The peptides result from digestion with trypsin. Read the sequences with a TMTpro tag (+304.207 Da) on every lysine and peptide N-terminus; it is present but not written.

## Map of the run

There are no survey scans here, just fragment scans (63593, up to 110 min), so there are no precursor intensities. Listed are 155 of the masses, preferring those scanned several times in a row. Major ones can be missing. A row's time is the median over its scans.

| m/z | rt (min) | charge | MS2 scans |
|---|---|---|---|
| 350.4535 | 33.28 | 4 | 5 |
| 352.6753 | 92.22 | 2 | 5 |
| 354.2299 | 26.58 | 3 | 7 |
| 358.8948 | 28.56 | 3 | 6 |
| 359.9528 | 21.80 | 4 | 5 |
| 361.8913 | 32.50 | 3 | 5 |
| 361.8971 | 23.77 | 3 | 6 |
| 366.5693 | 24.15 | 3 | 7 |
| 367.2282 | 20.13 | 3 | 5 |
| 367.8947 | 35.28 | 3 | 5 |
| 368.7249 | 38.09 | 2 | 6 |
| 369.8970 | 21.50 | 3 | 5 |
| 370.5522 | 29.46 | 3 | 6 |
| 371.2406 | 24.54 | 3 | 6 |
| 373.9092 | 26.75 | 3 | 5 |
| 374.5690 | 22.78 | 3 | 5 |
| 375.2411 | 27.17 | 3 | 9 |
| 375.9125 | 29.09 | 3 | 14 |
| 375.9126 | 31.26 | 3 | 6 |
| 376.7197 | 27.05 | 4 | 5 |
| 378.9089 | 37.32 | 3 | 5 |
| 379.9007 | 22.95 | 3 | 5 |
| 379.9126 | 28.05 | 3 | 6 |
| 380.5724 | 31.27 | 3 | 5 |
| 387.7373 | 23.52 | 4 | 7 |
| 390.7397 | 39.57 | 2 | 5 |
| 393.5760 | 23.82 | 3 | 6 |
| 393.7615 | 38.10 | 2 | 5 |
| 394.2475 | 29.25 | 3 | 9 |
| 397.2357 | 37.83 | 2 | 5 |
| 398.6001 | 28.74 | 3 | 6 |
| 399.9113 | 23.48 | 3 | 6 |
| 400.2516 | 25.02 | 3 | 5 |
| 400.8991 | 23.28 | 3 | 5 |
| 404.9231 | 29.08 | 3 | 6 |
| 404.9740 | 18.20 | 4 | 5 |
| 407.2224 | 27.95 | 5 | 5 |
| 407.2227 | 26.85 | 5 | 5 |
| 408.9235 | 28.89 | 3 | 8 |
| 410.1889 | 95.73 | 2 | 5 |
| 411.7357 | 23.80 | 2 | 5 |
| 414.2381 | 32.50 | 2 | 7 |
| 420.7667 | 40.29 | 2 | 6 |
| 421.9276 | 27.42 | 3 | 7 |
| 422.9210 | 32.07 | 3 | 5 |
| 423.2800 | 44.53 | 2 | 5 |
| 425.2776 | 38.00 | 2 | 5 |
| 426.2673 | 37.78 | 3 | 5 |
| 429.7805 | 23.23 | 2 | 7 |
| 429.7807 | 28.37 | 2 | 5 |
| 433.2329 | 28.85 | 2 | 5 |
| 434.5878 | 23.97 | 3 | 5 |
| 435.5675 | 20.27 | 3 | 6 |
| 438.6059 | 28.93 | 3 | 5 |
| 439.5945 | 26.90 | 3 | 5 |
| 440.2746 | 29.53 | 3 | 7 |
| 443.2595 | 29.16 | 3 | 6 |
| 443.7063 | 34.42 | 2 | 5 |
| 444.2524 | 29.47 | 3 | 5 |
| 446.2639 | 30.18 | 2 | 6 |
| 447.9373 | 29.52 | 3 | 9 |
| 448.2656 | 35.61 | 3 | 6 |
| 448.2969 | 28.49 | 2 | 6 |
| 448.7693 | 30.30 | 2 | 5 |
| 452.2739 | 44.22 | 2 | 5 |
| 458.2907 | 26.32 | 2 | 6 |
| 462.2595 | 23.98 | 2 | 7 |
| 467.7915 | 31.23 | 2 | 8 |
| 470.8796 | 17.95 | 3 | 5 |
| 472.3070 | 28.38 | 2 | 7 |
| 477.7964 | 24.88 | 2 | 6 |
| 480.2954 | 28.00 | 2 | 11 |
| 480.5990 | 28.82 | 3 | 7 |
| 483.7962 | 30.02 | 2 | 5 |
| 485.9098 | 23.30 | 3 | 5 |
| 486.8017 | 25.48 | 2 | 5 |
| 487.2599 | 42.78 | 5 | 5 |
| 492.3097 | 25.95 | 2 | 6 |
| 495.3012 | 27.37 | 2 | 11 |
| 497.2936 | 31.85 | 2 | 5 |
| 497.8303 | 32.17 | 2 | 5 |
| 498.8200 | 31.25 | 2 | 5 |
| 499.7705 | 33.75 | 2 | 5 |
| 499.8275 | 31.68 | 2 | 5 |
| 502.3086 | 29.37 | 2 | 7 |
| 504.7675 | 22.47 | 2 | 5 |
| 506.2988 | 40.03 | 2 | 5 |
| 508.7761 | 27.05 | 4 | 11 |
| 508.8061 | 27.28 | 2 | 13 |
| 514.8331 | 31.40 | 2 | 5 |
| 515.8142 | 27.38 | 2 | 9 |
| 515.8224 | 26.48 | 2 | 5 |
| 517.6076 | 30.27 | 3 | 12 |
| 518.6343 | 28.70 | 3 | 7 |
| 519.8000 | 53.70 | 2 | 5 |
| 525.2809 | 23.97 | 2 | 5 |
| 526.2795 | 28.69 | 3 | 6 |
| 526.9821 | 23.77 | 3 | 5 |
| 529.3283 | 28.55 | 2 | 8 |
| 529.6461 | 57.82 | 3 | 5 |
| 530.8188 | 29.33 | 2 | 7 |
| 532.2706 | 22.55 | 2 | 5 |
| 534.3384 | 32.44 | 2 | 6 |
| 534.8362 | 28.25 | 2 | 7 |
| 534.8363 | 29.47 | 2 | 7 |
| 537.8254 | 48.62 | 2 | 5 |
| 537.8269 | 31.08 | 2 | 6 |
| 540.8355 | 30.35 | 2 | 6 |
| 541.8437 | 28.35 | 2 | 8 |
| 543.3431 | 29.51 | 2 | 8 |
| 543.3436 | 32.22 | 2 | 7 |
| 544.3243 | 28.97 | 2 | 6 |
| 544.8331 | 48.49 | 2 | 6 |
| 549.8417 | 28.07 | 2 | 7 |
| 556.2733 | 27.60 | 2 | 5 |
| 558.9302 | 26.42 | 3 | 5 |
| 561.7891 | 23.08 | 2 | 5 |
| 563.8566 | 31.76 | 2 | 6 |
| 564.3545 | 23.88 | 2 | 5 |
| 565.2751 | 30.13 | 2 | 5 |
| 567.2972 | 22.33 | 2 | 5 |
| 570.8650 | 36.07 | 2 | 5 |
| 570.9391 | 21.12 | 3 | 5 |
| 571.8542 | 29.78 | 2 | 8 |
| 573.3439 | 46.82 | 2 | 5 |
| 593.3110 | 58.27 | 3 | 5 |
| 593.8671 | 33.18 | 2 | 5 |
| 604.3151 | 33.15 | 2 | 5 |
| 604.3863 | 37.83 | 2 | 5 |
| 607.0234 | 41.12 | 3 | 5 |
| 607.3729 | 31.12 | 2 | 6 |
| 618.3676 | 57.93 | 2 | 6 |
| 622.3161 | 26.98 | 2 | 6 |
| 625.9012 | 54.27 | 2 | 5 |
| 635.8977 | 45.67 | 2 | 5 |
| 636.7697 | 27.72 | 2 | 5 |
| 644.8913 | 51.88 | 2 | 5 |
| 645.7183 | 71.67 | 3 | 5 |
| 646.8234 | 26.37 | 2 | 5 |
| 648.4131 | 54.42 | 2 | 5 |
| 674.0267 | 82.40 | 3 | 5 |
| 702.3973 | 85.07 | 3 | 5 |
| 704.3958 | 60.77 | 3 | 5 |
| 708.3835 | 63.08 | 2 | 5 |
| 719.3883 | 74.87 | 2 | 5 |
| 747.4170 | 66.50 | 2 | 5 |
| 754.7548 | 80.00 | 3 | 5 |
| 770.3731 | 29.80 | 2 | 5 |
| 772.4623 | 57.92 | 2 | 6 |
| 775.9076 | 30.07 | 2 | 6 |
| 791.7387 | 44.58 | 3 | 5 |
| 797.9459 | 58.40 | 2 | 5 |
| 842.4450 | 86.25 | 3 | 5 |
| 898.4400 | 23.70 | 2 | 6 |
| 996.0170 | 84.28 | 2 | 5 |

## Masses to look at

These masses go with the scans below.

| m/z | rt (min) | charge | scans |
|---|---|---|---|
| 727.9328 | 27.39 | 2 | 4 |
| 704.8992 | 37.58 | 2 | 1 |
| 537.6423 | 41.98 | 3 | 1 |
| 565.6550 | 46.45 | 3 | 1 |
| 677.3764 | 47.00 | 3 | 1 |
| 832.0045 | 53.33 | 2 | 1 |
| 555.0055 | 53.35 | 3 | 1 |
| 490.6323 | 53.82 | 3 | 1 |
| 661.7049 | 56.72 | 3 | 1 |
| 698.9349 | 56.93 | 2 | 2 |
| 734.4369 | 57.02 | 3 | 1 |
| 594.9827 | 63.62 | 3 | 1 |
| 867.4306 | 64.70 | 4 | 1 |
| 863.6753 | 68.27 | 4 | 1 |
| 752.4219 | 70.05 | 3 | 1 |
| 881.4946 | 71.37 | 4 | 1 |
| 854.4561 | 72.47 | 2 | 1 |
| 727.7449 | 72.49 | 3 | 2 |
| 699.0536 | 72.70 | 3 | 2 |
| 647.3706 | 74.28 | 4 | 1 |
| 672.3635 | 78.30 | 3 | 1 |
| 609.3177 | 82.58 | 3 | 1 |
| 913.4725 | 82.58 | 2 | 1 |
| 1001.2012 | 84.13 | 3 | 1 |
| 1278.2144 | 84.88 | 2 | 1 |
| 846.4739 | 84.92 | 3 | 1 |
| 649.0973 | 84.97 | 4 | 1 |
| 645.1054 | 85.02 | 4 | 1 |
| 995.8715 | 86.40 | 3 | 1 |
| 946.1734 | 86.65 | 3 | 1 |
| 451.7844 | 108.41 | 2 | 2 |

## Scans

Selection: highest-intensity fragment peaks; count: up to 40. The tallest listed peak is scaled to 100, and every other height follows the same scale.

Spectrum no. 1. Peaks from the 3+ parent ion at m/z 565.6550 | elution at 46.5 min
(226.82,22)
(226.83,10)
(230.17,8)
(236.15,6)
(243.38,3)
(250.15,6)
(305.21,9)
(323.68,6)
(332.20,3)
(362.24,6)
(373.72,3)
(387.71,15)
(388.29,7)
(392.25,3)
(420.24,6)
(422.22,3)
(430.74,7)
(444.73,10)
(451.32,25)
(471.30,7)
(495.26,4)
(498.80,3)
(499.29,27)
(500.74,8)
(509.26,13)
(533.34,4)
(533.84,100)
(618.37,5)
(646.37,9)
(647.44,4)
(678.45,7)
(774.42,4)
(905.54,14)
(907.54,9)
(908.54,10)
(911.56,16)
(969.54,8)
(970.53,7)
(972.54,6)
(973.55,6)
Matched peaks: 250.15 b2++, 305.21 intact tag, 323.68 b3++, 362.24 b1+, 387.71 b4++, 444.73 b5++, 451.32 y1+, 471.30 a2+, 499.29 b2+, 500.74 b6-NH3++, 509.26 b6++, 618.37 a3+, 646.37 b3+, 678.45 y3+, 774.42 b4+
Putative peptide: GHFQNELNK 99%

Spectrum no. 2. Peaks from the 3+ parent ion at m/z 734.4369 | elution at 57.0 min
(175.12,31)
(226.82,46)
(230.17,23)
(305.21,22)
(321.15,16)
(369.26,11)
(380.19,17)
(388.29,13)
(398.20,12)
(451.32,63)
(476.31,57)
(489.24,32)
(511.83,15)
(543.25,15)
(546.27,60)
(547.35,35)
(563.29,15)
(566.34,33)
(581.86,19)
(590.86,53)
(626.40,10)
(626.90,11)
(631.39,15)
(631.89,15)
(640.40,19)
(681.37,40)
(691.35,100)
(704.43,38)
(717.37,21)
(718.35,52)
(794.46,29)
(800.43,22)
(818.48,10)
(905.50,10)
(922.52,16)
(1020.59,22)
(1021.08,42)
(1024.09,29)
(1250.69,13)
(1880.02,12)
Matched peaks: 305.21 intact tag, 369.26 b1++, 451.32 y1+, 476.31 b3++, 511.83 b4++, 547.35 b5++, 566.34 y2+, 581.86 b6-H2O++, 590.86 b6++, 631.39 b7-H2O++, 631.89 b7-H2O++ M+1, 640.40 b7++, 681.37 y3+, 704.43 b8++, 794.46 y4+, 818.48 b10++, 905.50 y5-NH3+, 922.52 y5+, 1250.69 y9+
Putative peptide: KVDAASVQLDDK 99%

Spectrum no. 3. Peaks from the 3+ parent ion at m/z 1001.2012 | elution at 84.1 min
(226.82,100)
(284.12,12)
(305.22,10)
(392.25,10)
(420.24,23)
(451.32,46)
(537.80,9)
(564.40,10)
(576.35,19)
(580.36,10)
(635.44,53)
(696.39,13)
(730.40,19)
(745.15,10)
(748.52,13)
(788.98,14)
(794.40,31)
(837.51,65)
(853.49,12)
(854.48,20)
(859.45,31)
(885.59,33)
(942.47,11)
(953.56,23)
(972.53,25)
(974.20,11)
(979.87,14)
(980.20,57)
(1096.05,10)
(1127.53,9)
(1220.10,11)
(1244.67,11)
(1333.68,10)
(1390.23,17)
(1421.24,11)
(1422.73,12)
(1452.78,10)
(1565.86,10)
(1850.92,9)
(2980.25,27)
Matched peaks: 284.12 internal-PDA, 305.22 intact tag, 392.25 a1+, 420.24 b1+, 451.32 y1+, 564.40 y2+, 576.35 y7++, 635.44 y3+, 730.40 b5-CH4SO+, 748.52 y4+, 794.40 b5+, 885.59 y5+, 979.87 p-CH4SO+++, 1127.53 b18++, 1452.78 y10+, 1565.86 y11+, 1850.92 b15+
Putative peptide: DM[+15.9949]GGLPDALFVIDADHEHIAIK 90%

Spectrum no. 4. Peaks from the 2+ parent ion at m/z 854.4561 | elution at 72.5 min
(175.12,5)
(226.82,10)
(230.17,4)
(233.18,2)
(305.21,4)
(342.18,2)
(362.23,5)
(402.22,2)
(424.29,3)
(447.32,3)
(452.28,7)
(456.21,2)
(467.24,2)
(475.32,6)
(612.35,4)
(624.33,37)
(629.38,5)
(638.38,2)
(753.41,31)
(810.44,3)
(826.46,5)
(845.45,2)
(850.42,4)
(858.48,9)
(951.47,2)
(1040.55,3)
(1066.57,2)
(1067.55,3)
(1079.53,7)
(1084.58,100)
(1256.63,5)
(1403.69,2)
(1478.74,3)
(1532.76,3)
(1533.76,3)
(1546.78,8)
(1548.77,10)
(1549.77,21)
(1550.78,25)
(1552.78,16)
Matched peaks: 175.12 y1+, 305.21 intact tag, 342.18 internal-PIM, 402.22 y3-NH3+, 424.29 a1+, 452.28 b1+, 456.21 internal-PETQ, 612.35 y5-NH3+, 624.33 b3+, 629.38 y5+, 845.45 p-H2O++, 850.42 b5+, 858.48 y7+, 951.47 b6+, 1066.57 y9-H2O+, 1067.55 y9-NH3+, 1079.53 b7+, 1084.58 y9+, 1256.63 y11+
Putative peptide: FGDPETQPIMLR 99%

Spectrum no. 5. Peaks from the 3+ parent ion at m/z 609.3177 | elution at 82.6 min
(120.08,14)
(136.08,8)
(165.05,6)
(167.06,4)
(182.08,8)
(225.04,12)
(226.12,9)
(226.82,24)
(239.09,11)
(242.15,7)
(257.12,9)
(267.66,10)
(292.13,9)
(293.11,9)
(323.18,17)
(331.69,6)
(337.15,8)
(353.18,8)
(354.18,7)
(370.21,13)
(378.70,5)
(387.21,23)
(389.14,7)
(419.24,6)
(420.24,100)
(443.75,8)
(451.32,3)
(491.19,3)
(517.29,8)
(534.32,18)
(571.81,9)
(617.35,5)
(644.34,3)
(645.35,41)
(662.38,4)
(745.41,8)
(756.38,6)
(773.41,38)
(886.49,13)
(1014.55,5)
Matched peaks: 120.08 Imm-F, 136.08 Imm-Y, 182.08 y1+, 226.12 internal-PQ, 242.15 internal-QI, 257.12 internal-QQ, 292.13 y2-H2O+, 293.11 y2-NH3+, 354.18 internal-PQQ, 370.21 internal-QQI, 420.24 b1+, 517.29 b2+, 617.35 a3+, 645.35 b3+, 745.41 a4+, 756.38 b4-NH3+, 773.41 b4+, 886.49 b5+, 1014.55 b6+
Putative peptide: DPQQIQQIFNQY 99%

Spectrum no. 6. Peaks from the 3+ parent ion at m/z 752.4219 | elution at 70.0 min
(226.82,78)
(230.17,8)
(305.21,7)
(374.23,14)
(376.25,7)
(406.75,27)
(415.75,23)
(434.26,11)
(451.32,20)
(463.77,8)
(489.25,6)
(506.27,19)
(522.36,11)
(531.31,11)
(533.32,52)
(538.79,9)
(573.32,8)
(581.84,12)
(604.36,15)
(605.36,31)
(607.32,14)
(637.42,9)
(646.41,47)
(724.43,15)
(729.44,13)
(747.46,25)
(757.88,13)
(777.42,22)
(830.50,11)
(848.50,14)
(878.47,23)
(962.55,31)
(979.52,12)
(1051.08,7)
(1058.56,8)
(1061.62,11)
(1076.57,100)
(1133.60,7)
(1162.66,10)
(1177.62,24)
Matched peaks: none
Putative peptide: no confident match

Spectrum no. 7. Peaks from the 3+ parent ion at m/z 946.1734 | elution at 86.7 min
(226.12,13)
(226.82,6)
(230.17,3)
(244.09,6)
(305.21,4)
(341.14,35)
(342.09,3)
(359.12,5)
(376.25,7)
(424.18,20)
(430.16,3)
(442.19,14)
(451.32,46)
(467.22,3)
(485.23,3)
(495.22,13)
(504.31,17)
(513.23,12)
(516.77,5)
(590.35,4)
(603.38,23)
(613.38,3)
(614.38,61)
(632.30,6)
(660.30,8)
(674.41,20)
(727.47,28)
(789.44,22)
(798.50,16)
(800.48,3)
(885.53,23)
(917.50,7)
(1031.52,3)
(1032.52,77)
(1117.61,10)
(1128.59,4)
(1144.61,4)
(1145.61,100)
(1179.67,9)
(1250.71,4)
Matched peaks: 226.12 internal-PQ, 244.09 internal-DQ, 305.21 intact tag, 341.14 internal-PQD, 359.12 internal-DQD, 376.25 b1+, 430.16 internal-ADQD, 442.19 internal-PQDT, 451.32 y1+, 504.31 b2+, 513.23 internal-PQDTA, 590.35 y7++, 603.38 b3+, 614.38 y2+, 660.30 internal-PQDTAF, 674.41 b4+, 727.47 y3+, 789.44 b5+, 798.50 y4+, 885.53 y5+, 917.50 b6+, 1032.52 b7+, 1117.61 a8+, 1128.59 b8-NH3+, 1145.61 b8+, 1179.67 y7+, 1250.71 y8+
Putative peptide: AQVADQDIPQDTAFFSALYK 99%

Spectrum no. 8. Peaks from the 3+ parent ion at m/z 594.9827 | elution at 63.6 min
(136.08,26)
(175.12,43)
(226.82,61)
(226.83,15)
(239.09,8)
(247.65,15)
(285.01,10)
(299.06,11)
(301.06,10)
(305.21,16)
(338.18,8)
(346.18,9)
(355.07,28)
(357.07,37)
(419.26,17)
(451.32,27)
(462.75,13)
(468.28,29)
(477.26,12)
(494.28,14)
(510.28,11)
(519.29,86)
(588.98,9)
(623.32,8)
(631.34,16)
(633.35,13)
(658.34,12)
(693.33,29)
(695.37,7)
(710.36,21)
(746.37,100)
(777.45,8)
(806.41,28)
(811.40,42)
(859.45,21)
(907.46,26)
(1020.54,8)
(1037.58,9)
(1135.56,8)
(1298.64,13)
Matched peaks: 136.08 Imm-Y, 175.12 y1+, 247.65 y3++, 305.21 intact tag, 462.75 y7++, 468.28 b1+, 477.26 y3-NH3+, 494.28 y3+, 510.28 y8-H2O++, 519.29 y8++, 588.98 p-H2O+++, 623.32 y4+, 631.34 b2+, 658.34 y10++, 693.33 y5-NH3+, 710.36 y5+, 746.37 b3+, 806.41 y6-NH3+, 859.45 b4+, 907.46 y7-NH3+, 1020.54 y8-NH3+, 1037.58 y8+, 1135.56 y9-NH3+, 1298.64 y10-NH3+
Putative peptide: YYDLTLSEYRR 99%

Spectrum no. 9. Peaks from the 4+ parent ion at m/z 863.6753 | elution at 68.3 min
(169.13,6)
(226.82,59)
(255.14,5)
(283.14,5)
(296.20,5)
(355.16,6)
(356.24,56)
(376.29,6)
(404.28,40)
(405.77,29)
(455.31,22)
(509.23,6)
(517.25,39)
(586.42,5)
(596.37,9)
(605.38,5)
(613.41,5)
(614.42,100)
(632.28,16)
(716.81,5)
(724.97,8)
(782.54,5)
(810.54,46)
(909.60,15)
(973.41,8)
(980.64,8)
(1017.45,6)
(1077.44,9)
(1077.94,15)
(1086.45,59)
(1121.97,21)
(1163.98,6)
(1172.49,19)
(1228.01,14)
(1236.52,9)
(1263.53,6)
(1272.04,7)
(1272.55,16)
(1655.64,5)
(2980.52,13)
Matched peaks: 255.14 y2-NH3+, 296.20 internal-PVV, 355.16 internal-PEQ, 376.29 a1+, 404.28 b1+, 509.23 y9++, 517.25 y5+, 586.42 a3+, 614.42 b3+, 632.28 y6+, 782.54 a5+, 810.54 b5+, 909.60 b6+, 973.41 y17++, 980.64 b7+, 1017.45 y9+, 1077.44 y19-H2O++, 1077.94 y19-NH3++, 1086.45 y19++, 1121.97 y20++, 1163.98 y21-NH3++, 1172.49 y21++, 1228.01 y22-NH3++, 1236.52 y22++, 1263.53 y23-NH3++, 1272.04 y23++, 1272.55 y23++ M+1
Putative peptide: VPLPVVAQTAPEQQEENNADNRDN[+0.9840]GGMPR 90%

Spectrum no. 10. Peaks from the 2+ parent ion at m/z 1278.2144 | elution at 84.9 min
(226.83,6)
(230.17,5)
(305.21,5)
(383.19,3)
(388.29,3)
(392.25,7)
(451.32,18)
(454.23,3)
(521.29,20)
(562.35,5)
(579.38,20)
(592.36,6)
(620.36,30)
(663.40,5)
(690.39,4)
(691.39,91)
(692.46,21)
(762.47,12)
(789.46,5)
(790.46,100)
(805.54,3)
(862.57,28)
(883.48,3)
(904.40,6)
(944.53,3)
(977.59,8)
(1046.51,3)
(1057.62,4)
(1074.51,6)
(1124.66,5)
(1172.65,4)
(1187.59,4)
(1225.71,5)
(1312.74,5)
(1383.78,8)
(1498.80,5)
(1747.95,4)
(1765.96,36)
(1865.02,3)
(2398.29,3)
Matched peaks: 305.21 intact tag, 383.19 internal-PGID, 392.25 b1+, 451.32 y1+, 454.23 internal-PGIDA, 521.29 b2+, 562.35 y2-NH3+, 579.38 y2+, 592.36 a3+, 620.36 b3+, 663.40 a4+, 691.39 b4+, 692.46 y3+, 762.47 a5+, 790.46 b5+, 805.54 y4+, 862.57 y5+, 883.48 y14++, 944.53 b7+, 977.59 y6+, 1057.62 b8+, 1124.66 y7+, 1172.65 b9+, 1225.71 y8+, 1312.74 y9+, 1383.78 y10+, 1498.80 y11+, 1747.95 y14-H2O+, 1765.96 y14+, 1865.02 y15+
Putative peptide: SEVAVPGIDASTFDGIIQK 99%

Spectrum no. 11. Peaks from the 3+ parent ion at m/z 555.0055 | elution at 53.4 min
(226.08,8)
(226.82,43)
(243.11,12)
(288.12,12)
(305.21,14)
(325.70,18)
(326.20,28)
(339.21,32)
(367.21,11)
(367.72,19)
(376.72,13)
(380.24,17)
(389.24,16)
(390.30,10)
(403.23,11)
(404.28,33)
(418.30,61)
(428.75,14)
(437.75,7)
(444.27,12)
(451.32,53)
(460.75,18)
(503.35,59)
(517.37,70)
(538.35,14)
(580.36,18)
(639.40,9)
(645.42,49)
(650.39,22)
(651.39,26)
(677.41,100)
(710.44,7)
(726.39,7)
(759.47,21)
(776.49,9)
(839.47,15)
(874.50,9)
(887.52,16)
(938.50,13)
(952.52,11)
Matched peaks: 243.11 internal-QN, 305.21 intact tag, 339.21 y3++, 390.30 a1+, 418.30 b1+, 444.27 y5-NH3++, 451.32 y1+, 517.37 b2+, 580.36 y2+, 645.42 b3+, 677.41 y3+, 759.47 b4+, 887.52 b5+
Putative peptide: IVQNQVPEK 99%

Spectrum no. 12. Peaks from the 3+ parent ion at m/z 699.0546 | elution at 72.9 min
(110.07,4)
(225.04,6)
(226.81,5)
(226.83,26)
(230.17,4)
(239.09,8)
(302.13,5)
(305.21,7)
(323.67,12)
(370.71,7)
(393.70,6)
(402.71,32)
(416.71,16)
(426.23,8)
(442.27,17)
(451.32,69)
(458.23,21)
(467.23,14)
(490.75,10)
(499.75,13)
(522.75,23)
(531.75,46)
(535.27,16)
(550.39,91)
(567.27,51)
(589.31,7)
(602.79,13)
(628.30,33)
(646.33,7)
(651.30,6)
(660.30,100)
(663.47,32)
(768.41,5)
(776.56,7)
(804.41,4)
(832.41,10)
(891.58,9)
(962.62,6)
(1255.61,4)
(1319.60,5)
Matched peaks: 110.07 Imm-H, 302.13 internal-TEA, 305.21 intact tag, 323.67 b3++, 416.71 b4++, 442.27 b1+, 451.32 y1+, 458.23 b5-H2O++, 467.23 b5++, 522.75 b6-H2O++, 531.75 b6++, 550.39 y2+, 567.27 b7++, 589.31 b2+, 602.79 b8++, 646.33 b3+, 651.30 b9-H2O++, 660.30 b9++, 663.47 y3+, 768.41 b4-CH4SO+, 776.56 y4+, 832.41 b4+, 891.58 y5+, 962.62 y6+, 1255.61 b9-CH4SO+, 1319.60 b9+
Putative peptide: HM[+15.9949]GWTEAADLIVK 99%

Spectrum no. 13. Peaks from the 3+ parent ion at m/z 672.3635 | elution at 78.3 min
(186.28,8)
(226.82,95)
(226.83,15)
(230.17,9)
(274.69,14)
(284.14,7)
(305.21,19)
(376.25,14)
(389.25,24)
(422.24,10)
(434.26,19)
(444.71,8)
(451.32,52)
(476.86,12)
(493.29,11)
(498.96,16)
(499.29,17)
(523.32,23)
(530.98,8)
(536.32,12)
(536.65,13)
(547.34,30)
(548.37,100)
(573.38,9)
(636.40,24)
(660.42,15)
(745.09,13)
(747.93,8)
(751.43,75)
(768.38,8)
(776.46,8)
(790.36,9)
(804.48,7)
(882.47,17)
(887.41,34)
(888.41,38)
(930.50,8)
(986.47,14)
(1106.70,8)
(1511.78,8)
Matched peaks: 274.69 y2++, 305.21 intact tag, 376.25 b1+, 451.32 y1+, 523.32 b2+, 548.37 y2+, 636.40 b3+, 751.43 b4+, 882.47 b5+
Putative peptide: AFLDMQDDNLPK 99%

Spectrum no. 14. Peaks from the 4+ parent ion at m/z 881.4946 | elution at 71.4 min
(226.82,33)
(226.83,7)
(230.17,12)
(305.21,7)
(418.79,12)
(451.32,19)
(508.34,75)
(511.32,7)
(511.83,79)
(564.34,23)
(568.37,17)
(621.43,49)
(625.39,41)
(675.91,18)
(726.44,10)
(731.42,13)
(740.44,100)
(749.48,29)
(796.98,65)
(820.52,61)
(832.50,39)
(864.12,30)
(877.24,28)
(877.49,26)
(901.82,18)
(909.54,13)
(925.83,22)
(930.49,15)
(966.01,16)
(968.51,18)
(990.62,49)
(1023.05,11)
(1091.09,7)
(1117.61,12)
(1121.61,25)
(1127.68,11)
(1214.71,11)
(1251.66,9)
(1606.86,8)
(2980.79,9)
Matched peaks: 305.21 intact tag, 418.79 b2++, 451.32 y1+, 508.34 y2+, 511.83 b4++, 564.34 y8++, 568.37 b5++, 621.43 y3+, 625.39 b6++, 675.91 b7++, 731.42 b8-H2O++, 740.44 b8++, 749.48 y4+, 796.98 b9++, 820.52 y5+, 832.50 b10++, 864.12 b19+++, 877.24 p-NH3++++, 877.49 p-NH3++++ M+1, 901.82 b20+++, 909.54 b12-H2O++, 930.49 y15++, 966.01 y16++, 990.62 y7+, 1091.09 b15++, 1127.68 y8+, 1214.71 y9+
Putative peptide: KVADLNTEIATASEEQSHGIAQIGK 99%

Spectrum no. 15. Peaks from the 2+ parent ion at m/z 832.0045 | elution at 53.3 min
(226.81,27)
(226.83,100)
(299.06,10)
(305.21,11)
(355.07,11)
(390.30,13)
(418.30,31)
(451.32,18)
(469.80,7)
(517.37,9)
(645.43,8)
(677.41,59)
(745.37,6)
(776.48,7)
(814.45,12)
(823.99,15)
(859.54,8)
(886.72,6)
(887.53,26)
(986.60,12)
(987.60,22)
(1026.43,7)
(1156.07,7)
The same neutral mass as scan 11, at another charge and at about the same time. Shared peaks include that scan's b1+, b2+, b3+, b5+, y1+ and y3+.
Matched peaks: 305.21 intact tag, 390.30 a1+, 418.30 b1+, 451.32 y1+, 517.37 b2+, 645.43 b3+, 677.41 y3+, 776.48 y4+, 859.54 a5+, 887.53 b5+, 986.60 b6+
Putative peptide: IVQNQVPEK 99%

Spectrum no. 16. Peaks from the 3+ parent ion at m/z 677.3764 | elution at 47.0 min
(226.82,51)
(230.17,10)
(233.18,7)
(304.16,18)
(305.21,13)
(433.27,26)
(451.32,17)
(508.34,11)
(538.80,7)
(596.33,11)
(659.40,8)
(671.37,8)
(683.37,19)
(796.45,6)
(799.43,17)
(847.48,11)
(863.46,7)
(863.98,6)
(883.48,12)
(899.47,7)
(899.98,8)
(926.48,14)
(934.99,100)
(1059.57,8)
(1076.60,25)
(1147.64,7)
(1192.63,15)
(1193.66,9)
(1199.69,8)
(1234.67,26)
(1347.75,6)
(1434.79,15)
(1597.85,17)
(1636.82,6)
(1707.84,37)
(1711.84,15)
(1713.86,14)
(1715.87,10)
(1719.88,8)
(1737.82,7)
Matched peaks: 304.16 y2+, 305.21 intact tag, 433.27 b1+, 538.80 y6++, 596.33 b2+, 671.37 p-H2O+++, 683.37 b3+, 796.45 b4+, 799.43 y11++, 863.98 b10++, 883.48 b5+, 1059.57 y6-NH3+, 1076.60 y6+, 1147.64 y7+, 1234.67 y8+, 1347.75 y9+, 1434.79 y10+, 1597.85 y11+
Putative peptide: QYSISAPNKEER 99%

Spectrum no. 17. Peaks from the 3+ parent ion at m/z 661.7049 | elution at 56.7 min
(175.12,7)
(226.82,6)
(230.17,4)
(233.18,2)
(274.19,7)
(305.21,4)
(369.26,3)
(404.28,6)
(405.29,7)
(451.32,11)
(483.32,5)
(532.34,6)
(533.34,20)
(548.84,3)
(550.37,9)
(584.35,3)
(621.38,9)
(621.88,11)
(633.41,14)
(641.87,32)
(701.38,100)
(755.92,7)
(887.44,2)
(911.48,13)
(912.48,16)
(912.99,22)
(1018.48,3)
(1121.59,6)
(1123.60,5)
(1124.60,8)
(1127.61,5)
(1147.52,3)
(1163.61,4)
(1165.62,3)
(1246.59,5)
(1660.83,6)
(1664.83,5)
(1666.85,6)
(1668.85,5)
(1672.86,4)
Matched peaks: 175.12 y1+, 305.21 intact tag, 369.26 b1++, 483.32 b3++, 548.84 b4++, 584.35 b5++, 641.87 b6++, 701.38 y6+, 755.92 b8++, 887.44 y8+, 1018.48 y9+, 1147.52 y10+, 1246.59 y11+
Putative peptide: KVEMADPMVAQR 99%

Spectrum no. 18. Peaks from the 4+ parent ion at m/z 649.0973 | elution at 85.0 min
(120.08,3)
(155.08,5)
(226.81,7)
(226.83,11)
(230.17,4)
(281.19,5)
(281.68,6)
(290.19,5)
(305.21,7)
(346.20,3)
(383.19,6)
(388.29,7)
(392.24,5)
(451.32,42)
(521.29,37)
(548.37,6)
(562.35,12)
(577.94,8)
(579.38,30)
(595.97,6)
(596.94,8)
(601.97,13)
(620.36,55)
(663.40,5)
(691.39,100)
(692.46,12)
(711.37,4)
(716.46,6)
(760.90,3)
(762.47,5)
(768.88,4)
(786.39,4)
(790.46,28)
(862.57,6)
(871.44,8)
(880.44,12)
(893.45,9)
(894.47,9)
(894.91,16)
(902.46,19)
Against scan 10, this peptide measures about 37.95 Da heavier. Shared peaks include scan 10's b2+, b3+, b4+, b5+, y1+, y2+, y3+ and y5+. Shifted by that mass, divided by the ion's charge: scan 10's y14++ to 902.46.
Matched peaks: 120.08 Imm-F, 155.08 internal-PG, 281.68 y2-NH3++, 290.19 y2++, 305.21 intact tag, 383.19 internal-PGID, 392.24 b1+, 451.32 y1+, 521.29 b2+, 562.35 y2-NH3+, 579.38 y2+, 620.36 b3+, 663.40 a4+, 691.39 b4+, 692.46 y3+, 711.37 y10++, 762.47 a5+, 768.88 y11++, 790.46 b5+, 862.57 y5+, 893.45 y14-H2O++, 902.46 y14++
Putative peptide: SEVAVPGIDASTFDGIIQK with a calcium ion in place of two protons (+37.947 Da); the site is not settled 90%

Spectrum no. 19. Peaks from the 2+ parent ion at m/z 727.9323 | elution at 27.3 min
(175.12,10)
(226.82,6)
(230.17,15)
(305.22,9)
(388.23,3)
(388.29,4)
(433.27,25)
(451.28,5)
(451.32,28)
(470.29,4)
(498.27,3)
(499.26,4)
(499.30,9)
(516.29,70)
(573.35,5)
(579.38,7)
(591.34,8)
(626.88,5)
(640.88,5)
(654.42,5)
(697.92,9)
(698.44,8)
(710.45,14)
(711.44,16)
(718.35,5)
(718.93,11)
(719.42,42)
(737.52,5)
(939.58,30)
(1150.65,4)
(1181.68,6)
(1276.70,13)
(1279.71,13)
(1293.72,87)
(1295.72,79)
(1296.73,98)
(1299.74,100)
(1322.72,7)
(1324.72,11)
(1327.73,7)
Matched peaks: 175.12 y1+, 305.22 intact tag, 388.23 y3+, 499.26 y4-NH3+, 516.29 y4+, 591.34 b5++, 640.88 b6++, 718.35 y6+, 718.93 p-H2O++, 719.42 p-NH3++, 737.52 b1+, 939.58 b3+, 1181.68 b5+
Putative peptide: KSDQNVR 99%

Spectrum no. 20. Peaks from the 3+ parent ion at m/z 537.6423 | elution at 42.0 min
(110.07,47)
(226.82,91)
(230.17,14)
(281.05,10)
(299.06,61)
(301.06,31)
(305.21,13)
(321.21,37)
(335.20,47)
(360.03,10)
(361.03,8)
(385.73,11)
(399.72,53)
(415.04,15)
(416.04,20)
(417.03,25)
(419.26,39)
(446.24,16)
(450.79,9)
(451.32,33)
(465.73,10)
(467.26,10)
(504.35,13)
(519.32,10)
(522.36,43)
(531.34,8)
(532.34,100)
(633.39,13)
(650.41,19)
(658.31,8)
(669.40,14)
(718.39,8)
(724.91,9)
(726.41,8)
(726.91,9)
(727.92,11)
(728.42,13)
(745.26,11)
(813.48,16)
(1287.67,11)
Matched peaks: 110.07 Imm-H, 305.21 intact tag, 335.20 b3++, 399.72 b4++, 419.26 b1+, 451.32 y1+, 504.35 a2+, 522.36 y2+, 532.34 b2+, 633.39 y3-NH3+, 650.41 y3+, 669.40 b3+, 813.48 y4+
Putative peptide: NIHEYQAK 50%; NLHEYQAK 50%

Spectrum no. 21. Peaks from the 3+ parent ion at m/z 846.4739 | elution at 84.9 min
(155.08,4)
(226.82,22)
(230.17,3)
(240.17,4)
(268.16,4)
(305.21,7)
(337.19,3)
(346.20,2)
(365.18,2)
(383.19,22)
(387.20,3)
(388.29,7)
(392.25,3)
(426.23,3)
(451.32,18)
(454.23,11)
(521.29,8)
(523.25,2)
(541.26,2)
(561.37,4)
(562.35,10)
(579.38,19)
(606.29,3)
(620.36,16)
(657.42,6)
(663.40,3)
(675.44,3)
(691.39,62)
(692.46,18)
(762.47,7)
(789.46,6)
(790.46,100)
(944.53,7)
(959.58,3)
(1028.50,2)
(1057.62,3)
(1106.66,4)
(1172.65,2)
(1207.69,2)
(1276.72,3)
Compared with scan 10, the neutral mass is about 18.01 Da lighter. The peaks in common include scan 10's b4+, b5+, b7+, b8+, b9+, y1+, y2+ and y3+. Shifted by that mass: scan 10's y6+ to 959.58, y7+ to 1106.66, y8+ to 1207.69.
Matched peaks: 155.08 internal-PG, 268.16 internal-AVP, 305.21 intact tag, 383.19 internal-PGID, 392.25 b1+, 451.32 y1+, 454.23 internal-PGIDA, 521.29 b2+, 541.26 internal-PGIDAS, 561.37 y2-H2O+, 562.35 y2-NH3+, 579.38 y2+, 620.36 b3+, 663.40 a4+, 675.44 y3-NH3+, 691.39 b4+, 692.46 y3+, 762.47 a5+, 790.46 b5+, 944.53 b7+, 959.58 y6+, 1057.62 b8+, 1106.66 y7+, 1172.65 b9+, 1207.69 y8+, 1276.72 y9-H2O+
Putative peptide: SEVAVPGIDASTFD[-18.0106]GIIQK 85%

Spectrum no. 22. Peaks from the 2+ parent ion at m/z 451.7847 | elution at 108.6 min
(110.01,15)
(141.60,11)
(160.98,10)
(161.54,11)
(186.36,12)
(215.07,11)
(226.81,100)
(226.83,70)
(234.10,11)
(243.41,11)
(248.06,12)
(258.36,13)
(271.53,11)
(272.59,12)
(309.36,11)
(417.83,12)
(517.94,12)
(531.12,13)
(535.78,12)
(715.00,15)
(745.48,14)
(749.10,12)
Matched peaks: none
Putative peptide: not identified

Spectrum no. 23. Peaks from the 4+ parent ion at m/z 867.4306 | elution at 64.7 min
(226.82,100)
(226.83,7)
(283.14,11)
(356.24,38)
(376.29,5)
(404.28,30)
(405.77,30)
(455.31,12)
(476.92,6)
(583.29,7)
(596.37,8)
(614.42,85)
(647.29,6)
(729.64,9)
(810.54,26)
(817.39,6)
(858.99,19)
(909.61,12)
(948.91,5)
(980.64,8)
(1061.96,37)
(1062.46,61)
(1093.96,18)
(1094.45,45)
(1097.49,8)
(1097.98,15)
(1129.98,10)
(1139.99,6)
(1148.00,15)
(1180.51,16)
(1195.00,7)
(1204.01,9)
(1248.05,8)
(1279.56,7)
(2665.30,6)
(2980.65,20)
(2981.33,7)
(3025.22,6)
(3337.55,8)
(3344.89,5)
Against scan 9, this peptide measures about 15.02 Da heavier. Shared peaks include that scan's b1+, b3+, b5+, b6+ and b7+. Moved by the same mass, divided by the ion's charge: that scan's y6+ to 647.29, y19++ to 1093.96, y23++ to 1279.56.
Matched peaks: 376.29 a1+, 404.28 b1+, 583.29 y6-CH4SO+, 614.42 b3+, 647.29 y6+, 729.64 y19+++, 810.54 b5+, 909.61 b6+, 980.64 b7+, 1061.96 y19-CH4SO++, 1062.46 y19-CH4SO++ M+1, 1093.96 y19++, 1094.45 y19++ M+1, 1279.56 y23++
Putative peptide: VPLPVVAQTAPEQQEENNADNRDNGGM[+15.9949]PR 90%

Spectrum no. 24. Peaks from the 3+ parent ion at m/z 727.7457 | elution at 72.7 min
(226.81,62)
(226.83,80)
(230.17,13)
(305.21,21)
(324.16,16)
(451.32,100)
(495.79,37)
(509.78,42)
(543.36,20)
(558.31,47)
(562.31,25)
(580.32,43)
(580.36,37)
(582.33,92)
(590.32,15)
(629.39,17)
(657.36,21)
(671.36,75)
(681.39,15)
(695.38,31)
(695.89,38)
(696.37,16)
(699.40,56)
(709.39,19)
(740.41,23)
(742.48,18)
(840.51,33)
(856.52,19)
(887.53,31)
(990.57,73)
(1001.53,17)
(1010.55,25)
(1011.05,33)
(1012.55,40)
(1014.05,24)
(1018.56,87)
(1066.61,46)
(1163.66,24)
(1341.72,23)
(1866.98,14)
Matched peaks: 305.21 intact tag, 324.16 internal-PPQ[+0.9840], 451.32 y1+, 509.78 b6++, 543.36 b2-NH3+, 558.31 b7++, 580.36 y2+, 582.33 y7++, 671.36 b9++, 840.51 y4+, 887.53 b5+, 990.57 a6+, 1001.53 b6-NH3+, 1018.56 b6+, 1066.61 y6+, 1163.66 y7+, 1341.72 b9+
Putative peptide: RVPETMPPQ[+0.9840]LFEK 98%

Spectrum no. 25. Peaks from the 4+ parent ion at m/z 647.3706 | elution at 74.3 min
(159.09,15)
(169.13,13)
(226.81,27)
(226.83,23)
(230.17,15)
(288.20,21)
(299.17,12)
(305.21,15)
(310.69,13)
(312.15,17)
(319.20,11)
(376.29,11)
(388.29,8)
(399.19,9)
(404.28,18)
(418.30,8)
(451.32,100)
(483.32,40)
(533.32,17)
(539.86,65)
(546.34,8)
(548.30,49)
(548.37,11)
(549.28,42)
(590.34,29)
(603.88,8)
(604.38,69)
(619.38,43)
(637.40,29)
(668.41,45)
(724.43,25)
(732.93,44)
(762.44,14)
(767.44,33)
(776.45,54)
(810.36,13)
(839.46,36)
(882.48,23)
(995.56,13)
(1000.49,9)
Matched peaks: 159.09 Imm-W, 305.21 intact tag, 310.69 y2-NH3++, 312.15 internal-PVD, 319.20 y2++, 399.19 internal-SPVD, 418.30 b1+, 451.32 y1+, 483.32 b3++, 533.32 b2+, 539.86 b4++, 604.38 b5++, 637.40 y2+, 668.41 b6++, 724.43 y3+, 732.93 b7++, 767.44 b8-H2O++, 776.45 b8++, 839.46 y4+
Putative peptide: IDKLEQESPVDSWK 99%

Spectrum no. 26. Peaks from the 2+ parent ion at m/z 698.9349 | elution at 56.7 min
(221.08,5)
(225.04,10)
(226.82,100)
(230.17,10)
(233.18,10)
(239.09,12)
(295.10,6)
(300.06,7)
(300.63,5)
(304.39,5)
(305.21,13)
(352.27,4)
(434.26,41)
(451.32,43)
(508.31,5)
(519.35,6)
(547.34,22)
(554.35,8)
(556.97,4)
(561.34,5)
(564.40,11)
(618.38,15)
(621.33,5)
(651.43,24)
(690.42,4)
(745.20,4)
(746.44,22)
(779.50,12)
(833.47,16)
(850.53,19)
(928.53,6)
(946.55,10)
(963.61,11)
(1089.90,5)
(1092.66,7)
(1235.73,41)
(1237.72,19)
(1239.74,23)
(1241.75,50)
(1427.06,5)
Matched peaks: 305.21 intact tag, 434.26 b1+, 451.32 y1+, 519.35 a2+, 547.34 b2+, 564.40 y2+, 618.38 b3+, 651.43 y3+, 690.42 p-NH3++, 746.44 b4+, 779.50 y4+, 833.47 b5+, 850.53 y5+, 928.53 b6-H2O+, 946.55 b6+, 963.61 y6+
Putative peptide: ELAQSIK 95%

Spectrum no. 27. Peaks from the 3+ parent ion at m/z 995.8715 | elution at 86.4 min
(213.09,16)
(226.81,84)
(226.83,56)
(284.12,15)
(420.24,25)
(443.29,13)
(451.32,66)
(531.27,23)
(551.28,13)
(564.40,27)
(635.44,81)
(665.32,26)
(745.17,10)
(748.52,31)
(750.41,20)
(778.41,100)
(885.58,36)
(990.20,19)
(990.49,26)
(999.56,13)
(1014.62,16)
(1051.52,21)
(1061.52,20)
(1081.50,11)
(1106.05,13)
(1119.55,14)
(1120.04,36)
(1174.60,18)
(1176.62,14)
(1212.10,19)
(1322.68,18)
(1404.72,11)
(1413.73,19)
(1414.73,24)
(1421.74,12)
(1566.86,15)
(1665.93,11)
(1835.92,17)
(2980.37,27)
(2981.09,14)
Against scan 3, this peptide measures about 15.99 Da lighter. The peaks in common include that scan's b1+, y1+, y2+, y3+, y4+ and y5+. Moved by the same mass, divided by the ion's charge: that scan's b5+ to 778.41, b18++ to 1119.55.
Matched peaks: 213.09 internal-PD, 284.12 internal-PDA, 420.24 b1+, 443.29 y5++, 451.32 y1+, 551.28 b2+, 564.40 y2+, 635.44 y3+, 665.32 b4+, 748.52 y4+, 750.41 a5+, 778.41 b5+, 885.58 y5+, 990.20 p-NH3+++, 990.49 b7+, 1014.62 y6+, 1061.52 b8+, 1119.55 b18++, 1174.60 b9+
Putative peptide: DMGGLPDALFVIDADHEHIAIK 99%

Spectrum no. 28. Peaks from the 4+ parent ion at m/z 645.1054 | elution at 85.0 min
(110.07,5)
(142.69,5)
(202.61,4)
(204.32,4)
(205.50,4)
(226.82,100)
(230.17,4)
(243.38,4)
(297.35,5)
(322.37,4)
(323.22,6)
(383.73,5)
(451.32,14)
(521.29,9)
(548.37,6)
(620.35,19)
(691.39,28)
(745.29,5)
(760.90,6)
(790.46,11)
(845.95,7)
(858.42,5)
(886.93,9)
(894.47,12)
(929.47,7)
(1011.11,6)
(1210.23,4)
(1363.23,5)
Matched peaks: 451.32 y1+, 521.29 b2+, 620.35 b3+, 691.39 b4+, 760.90 y11++, 790.46 b5+, 845.95 y13++, 894.47 y14++
Putative peptide: SEVAVPGIDASTFDGIIQK + a sodium ion in place of a proton (+21.982 Da) (site open) 40%

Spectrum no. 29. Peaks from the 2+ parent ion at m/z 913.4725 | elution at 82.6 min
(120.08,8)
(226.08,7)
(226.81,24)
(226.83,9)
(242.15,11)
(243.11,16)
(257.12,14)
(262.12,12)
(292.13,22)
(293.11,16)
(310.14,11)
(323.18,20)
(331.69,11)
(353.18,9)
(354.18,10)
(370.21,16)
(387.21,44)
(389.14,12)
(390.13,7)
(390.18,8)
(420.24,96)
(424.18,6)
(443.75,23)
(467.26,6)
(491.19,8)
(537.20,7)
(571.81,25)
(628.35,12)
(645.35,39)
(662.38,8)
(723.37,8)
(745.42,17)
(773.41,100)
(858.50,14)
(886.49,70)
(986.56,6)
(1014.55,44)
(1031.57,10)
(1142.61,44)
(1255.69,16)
The same neutral mass as scan 5, at another charge and at about the same time. The peaks in common include that scan's b1+, b3+, b4+, b5+ and b6+.
Matched peaks: 120.08 Imm-F, 242.15 internal-QI, 243.11 internal-NQ, 257.12 internal-QQ, 262.12 internal-FN, 292.13 y2-H2O+, 293.11 y2-NH3+, 310.14 y2+, 354.18 internal-PQQ, 370.21 internal-QQI, 390.18 internal-FNQ, 420.24 b1+, 424.18 y3+, 467.26 internal-PQQI, 645.35 b3+, 723.37 internal-PQQIQQ, 745.42 a4+, 773.41 b4+, 858.50 a5+, 886.49 b5+, 986.56 a6+, 1014.55 b6+, 1142.61 b7+, 1255.69 b8+
Putative peptide: DPQQIQQIFNQY 99%

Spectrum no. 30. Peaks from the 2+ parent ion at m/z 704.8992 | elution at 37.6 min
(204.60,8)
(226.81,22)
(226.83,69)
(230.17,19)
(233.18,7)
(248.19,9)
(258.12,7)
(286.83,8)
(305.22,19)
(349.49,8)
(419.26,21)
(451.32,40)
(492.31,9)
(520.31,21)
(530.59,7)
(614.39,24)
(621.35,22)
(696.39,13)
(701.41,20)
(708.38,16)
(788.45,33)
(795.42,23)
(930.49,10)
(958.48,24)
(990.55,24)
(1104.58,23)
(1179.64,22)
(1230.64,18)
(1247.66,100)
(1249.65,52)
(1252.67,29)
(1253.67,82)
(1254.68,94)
Matched peaks: 305.22 intact tag, 419.26 b1+, 451.32 y1+, 492.31 a2+, 520.31 b2+, 614.39 y2+, 621.35 b3+, 696.39 p-NH3++, 701.41 y3+, 708.38 b4+, 788.45 y4+, 795.42 b5+, 930.49 a6+, 958.48 b6+, 990.55 y6+
Putative peptide: NTTSSYK 99%

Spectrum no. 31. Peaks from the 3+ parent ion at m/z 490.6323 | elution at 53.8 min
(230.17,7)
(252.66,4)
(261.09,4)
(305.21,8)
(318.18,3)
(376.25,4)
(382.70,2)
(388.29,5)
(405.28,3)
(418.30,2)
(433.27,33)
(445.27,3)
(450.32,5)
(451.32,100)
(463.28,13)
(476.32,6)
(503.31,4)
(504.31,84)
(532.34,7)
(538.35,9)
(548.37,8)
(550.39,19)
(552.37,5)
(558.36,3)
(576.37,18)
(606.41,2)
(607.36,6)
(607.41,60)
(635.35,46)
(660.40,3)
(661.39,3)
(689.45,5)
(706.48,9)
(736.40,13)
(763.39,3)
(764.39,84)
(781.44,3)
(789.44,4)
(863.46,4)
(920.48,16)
Matched peaks: 305.21 intact tag, 376.25 b1+, 445.27 b2-H2O+, 451.32 y1+, 463.28 b2+, 504.31 y6++, 538.35 y2+, 548.37 a3+, 558.36 b3-H2O+, 576.37 b3+, 689.45 b4+, 781.44 y4+
Putative peptide: ASIINESK 98%
Further peaks fit a co-eluting peptide: QAMEVGVK (3+, m/z 490.63): 550.39 y2+, 607.41 y3+, 635.35 b3+, 706.48 y4+, 764.39 b4+, 863.46 b5+, 920.48 b6+

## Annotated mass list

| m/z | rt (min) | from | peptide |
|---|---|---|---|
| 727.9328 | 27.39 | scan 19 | KSDQNVR |
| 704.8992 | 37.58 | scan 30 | NTTSSYK |
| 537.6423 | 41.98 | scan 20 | NIHEYQAK (I or L uncertain) |
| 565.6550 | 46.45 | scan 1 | GHFQNELNK |
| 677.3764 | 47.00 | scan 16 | QYSISAPNKEER |
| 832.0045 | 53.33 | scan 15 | IVQNQVPEK |
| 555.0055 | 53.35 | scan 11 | IVQNQVPEK |
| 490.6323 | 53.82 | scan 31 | ASIINESK |
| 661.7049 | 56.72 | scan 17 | KVEMADPMVAQR |
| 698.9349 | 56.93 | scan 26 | ELAQSIK |
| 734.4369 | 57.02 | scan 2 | KVDAASVQLDDK |
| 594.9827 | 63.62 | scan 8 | YYDLTLSEYRR |
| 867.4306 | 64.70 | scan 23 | VPLPVVAQTAPEQQEENNADNRDNGGM[+15.9949]PR |
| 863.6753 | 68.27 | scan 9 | VPLPVVAQTAPEQQEENNADNRDN[+0.9840]GGMPR |
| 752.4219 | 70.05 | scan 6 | not assigned |
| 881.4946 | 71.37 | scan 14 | KVADLNTEIATASEEQSHGIAQIGK |
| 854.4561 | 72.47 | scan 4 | FGDPETQPIMLR |
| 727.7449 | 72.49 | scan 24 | RVPETMPPQ[+0.9840]LFEK |
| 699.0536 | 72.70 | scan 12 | HM[+15.9949]GWTEAADLIVK |
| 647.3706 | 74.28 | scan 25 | IDKLEQESPVDSWK |
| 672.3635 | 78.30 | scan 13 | AFLDMQDDNLPK |
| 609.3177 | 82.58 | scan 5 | DPQQIQQIFNQY |
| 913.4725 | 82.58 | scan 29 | DPQQIQQIFNQY |
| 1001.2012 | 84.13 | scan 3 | DM[+15.9949]GGLPDALFVIDADHEHIAIK |
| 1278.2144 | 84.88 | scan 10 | SEVAVPGIDASTFDGIIQK |
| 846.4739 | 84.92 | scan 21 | SEVAVPGIDASTFD[-18.0106]GIIQK |
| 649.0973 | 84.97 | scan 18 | SEVAVPGIDASTFDGIIQK with a calcium ion in place of two protons (+37.947 Da) (unlocalised) |
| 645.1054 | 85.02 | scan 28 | SEVAVPGIDASTFDGIIQK with a sodium ion in place of a proton (+21.982 Da) (unlocalised) (only a guess) |
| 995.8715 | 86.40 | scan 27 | DMGGLPDALFVIDADHEHIAIK |
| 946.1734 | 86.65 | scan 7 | AQVADQDIPQDTAFFSALYK |
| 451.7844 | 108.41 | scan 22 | not assigned |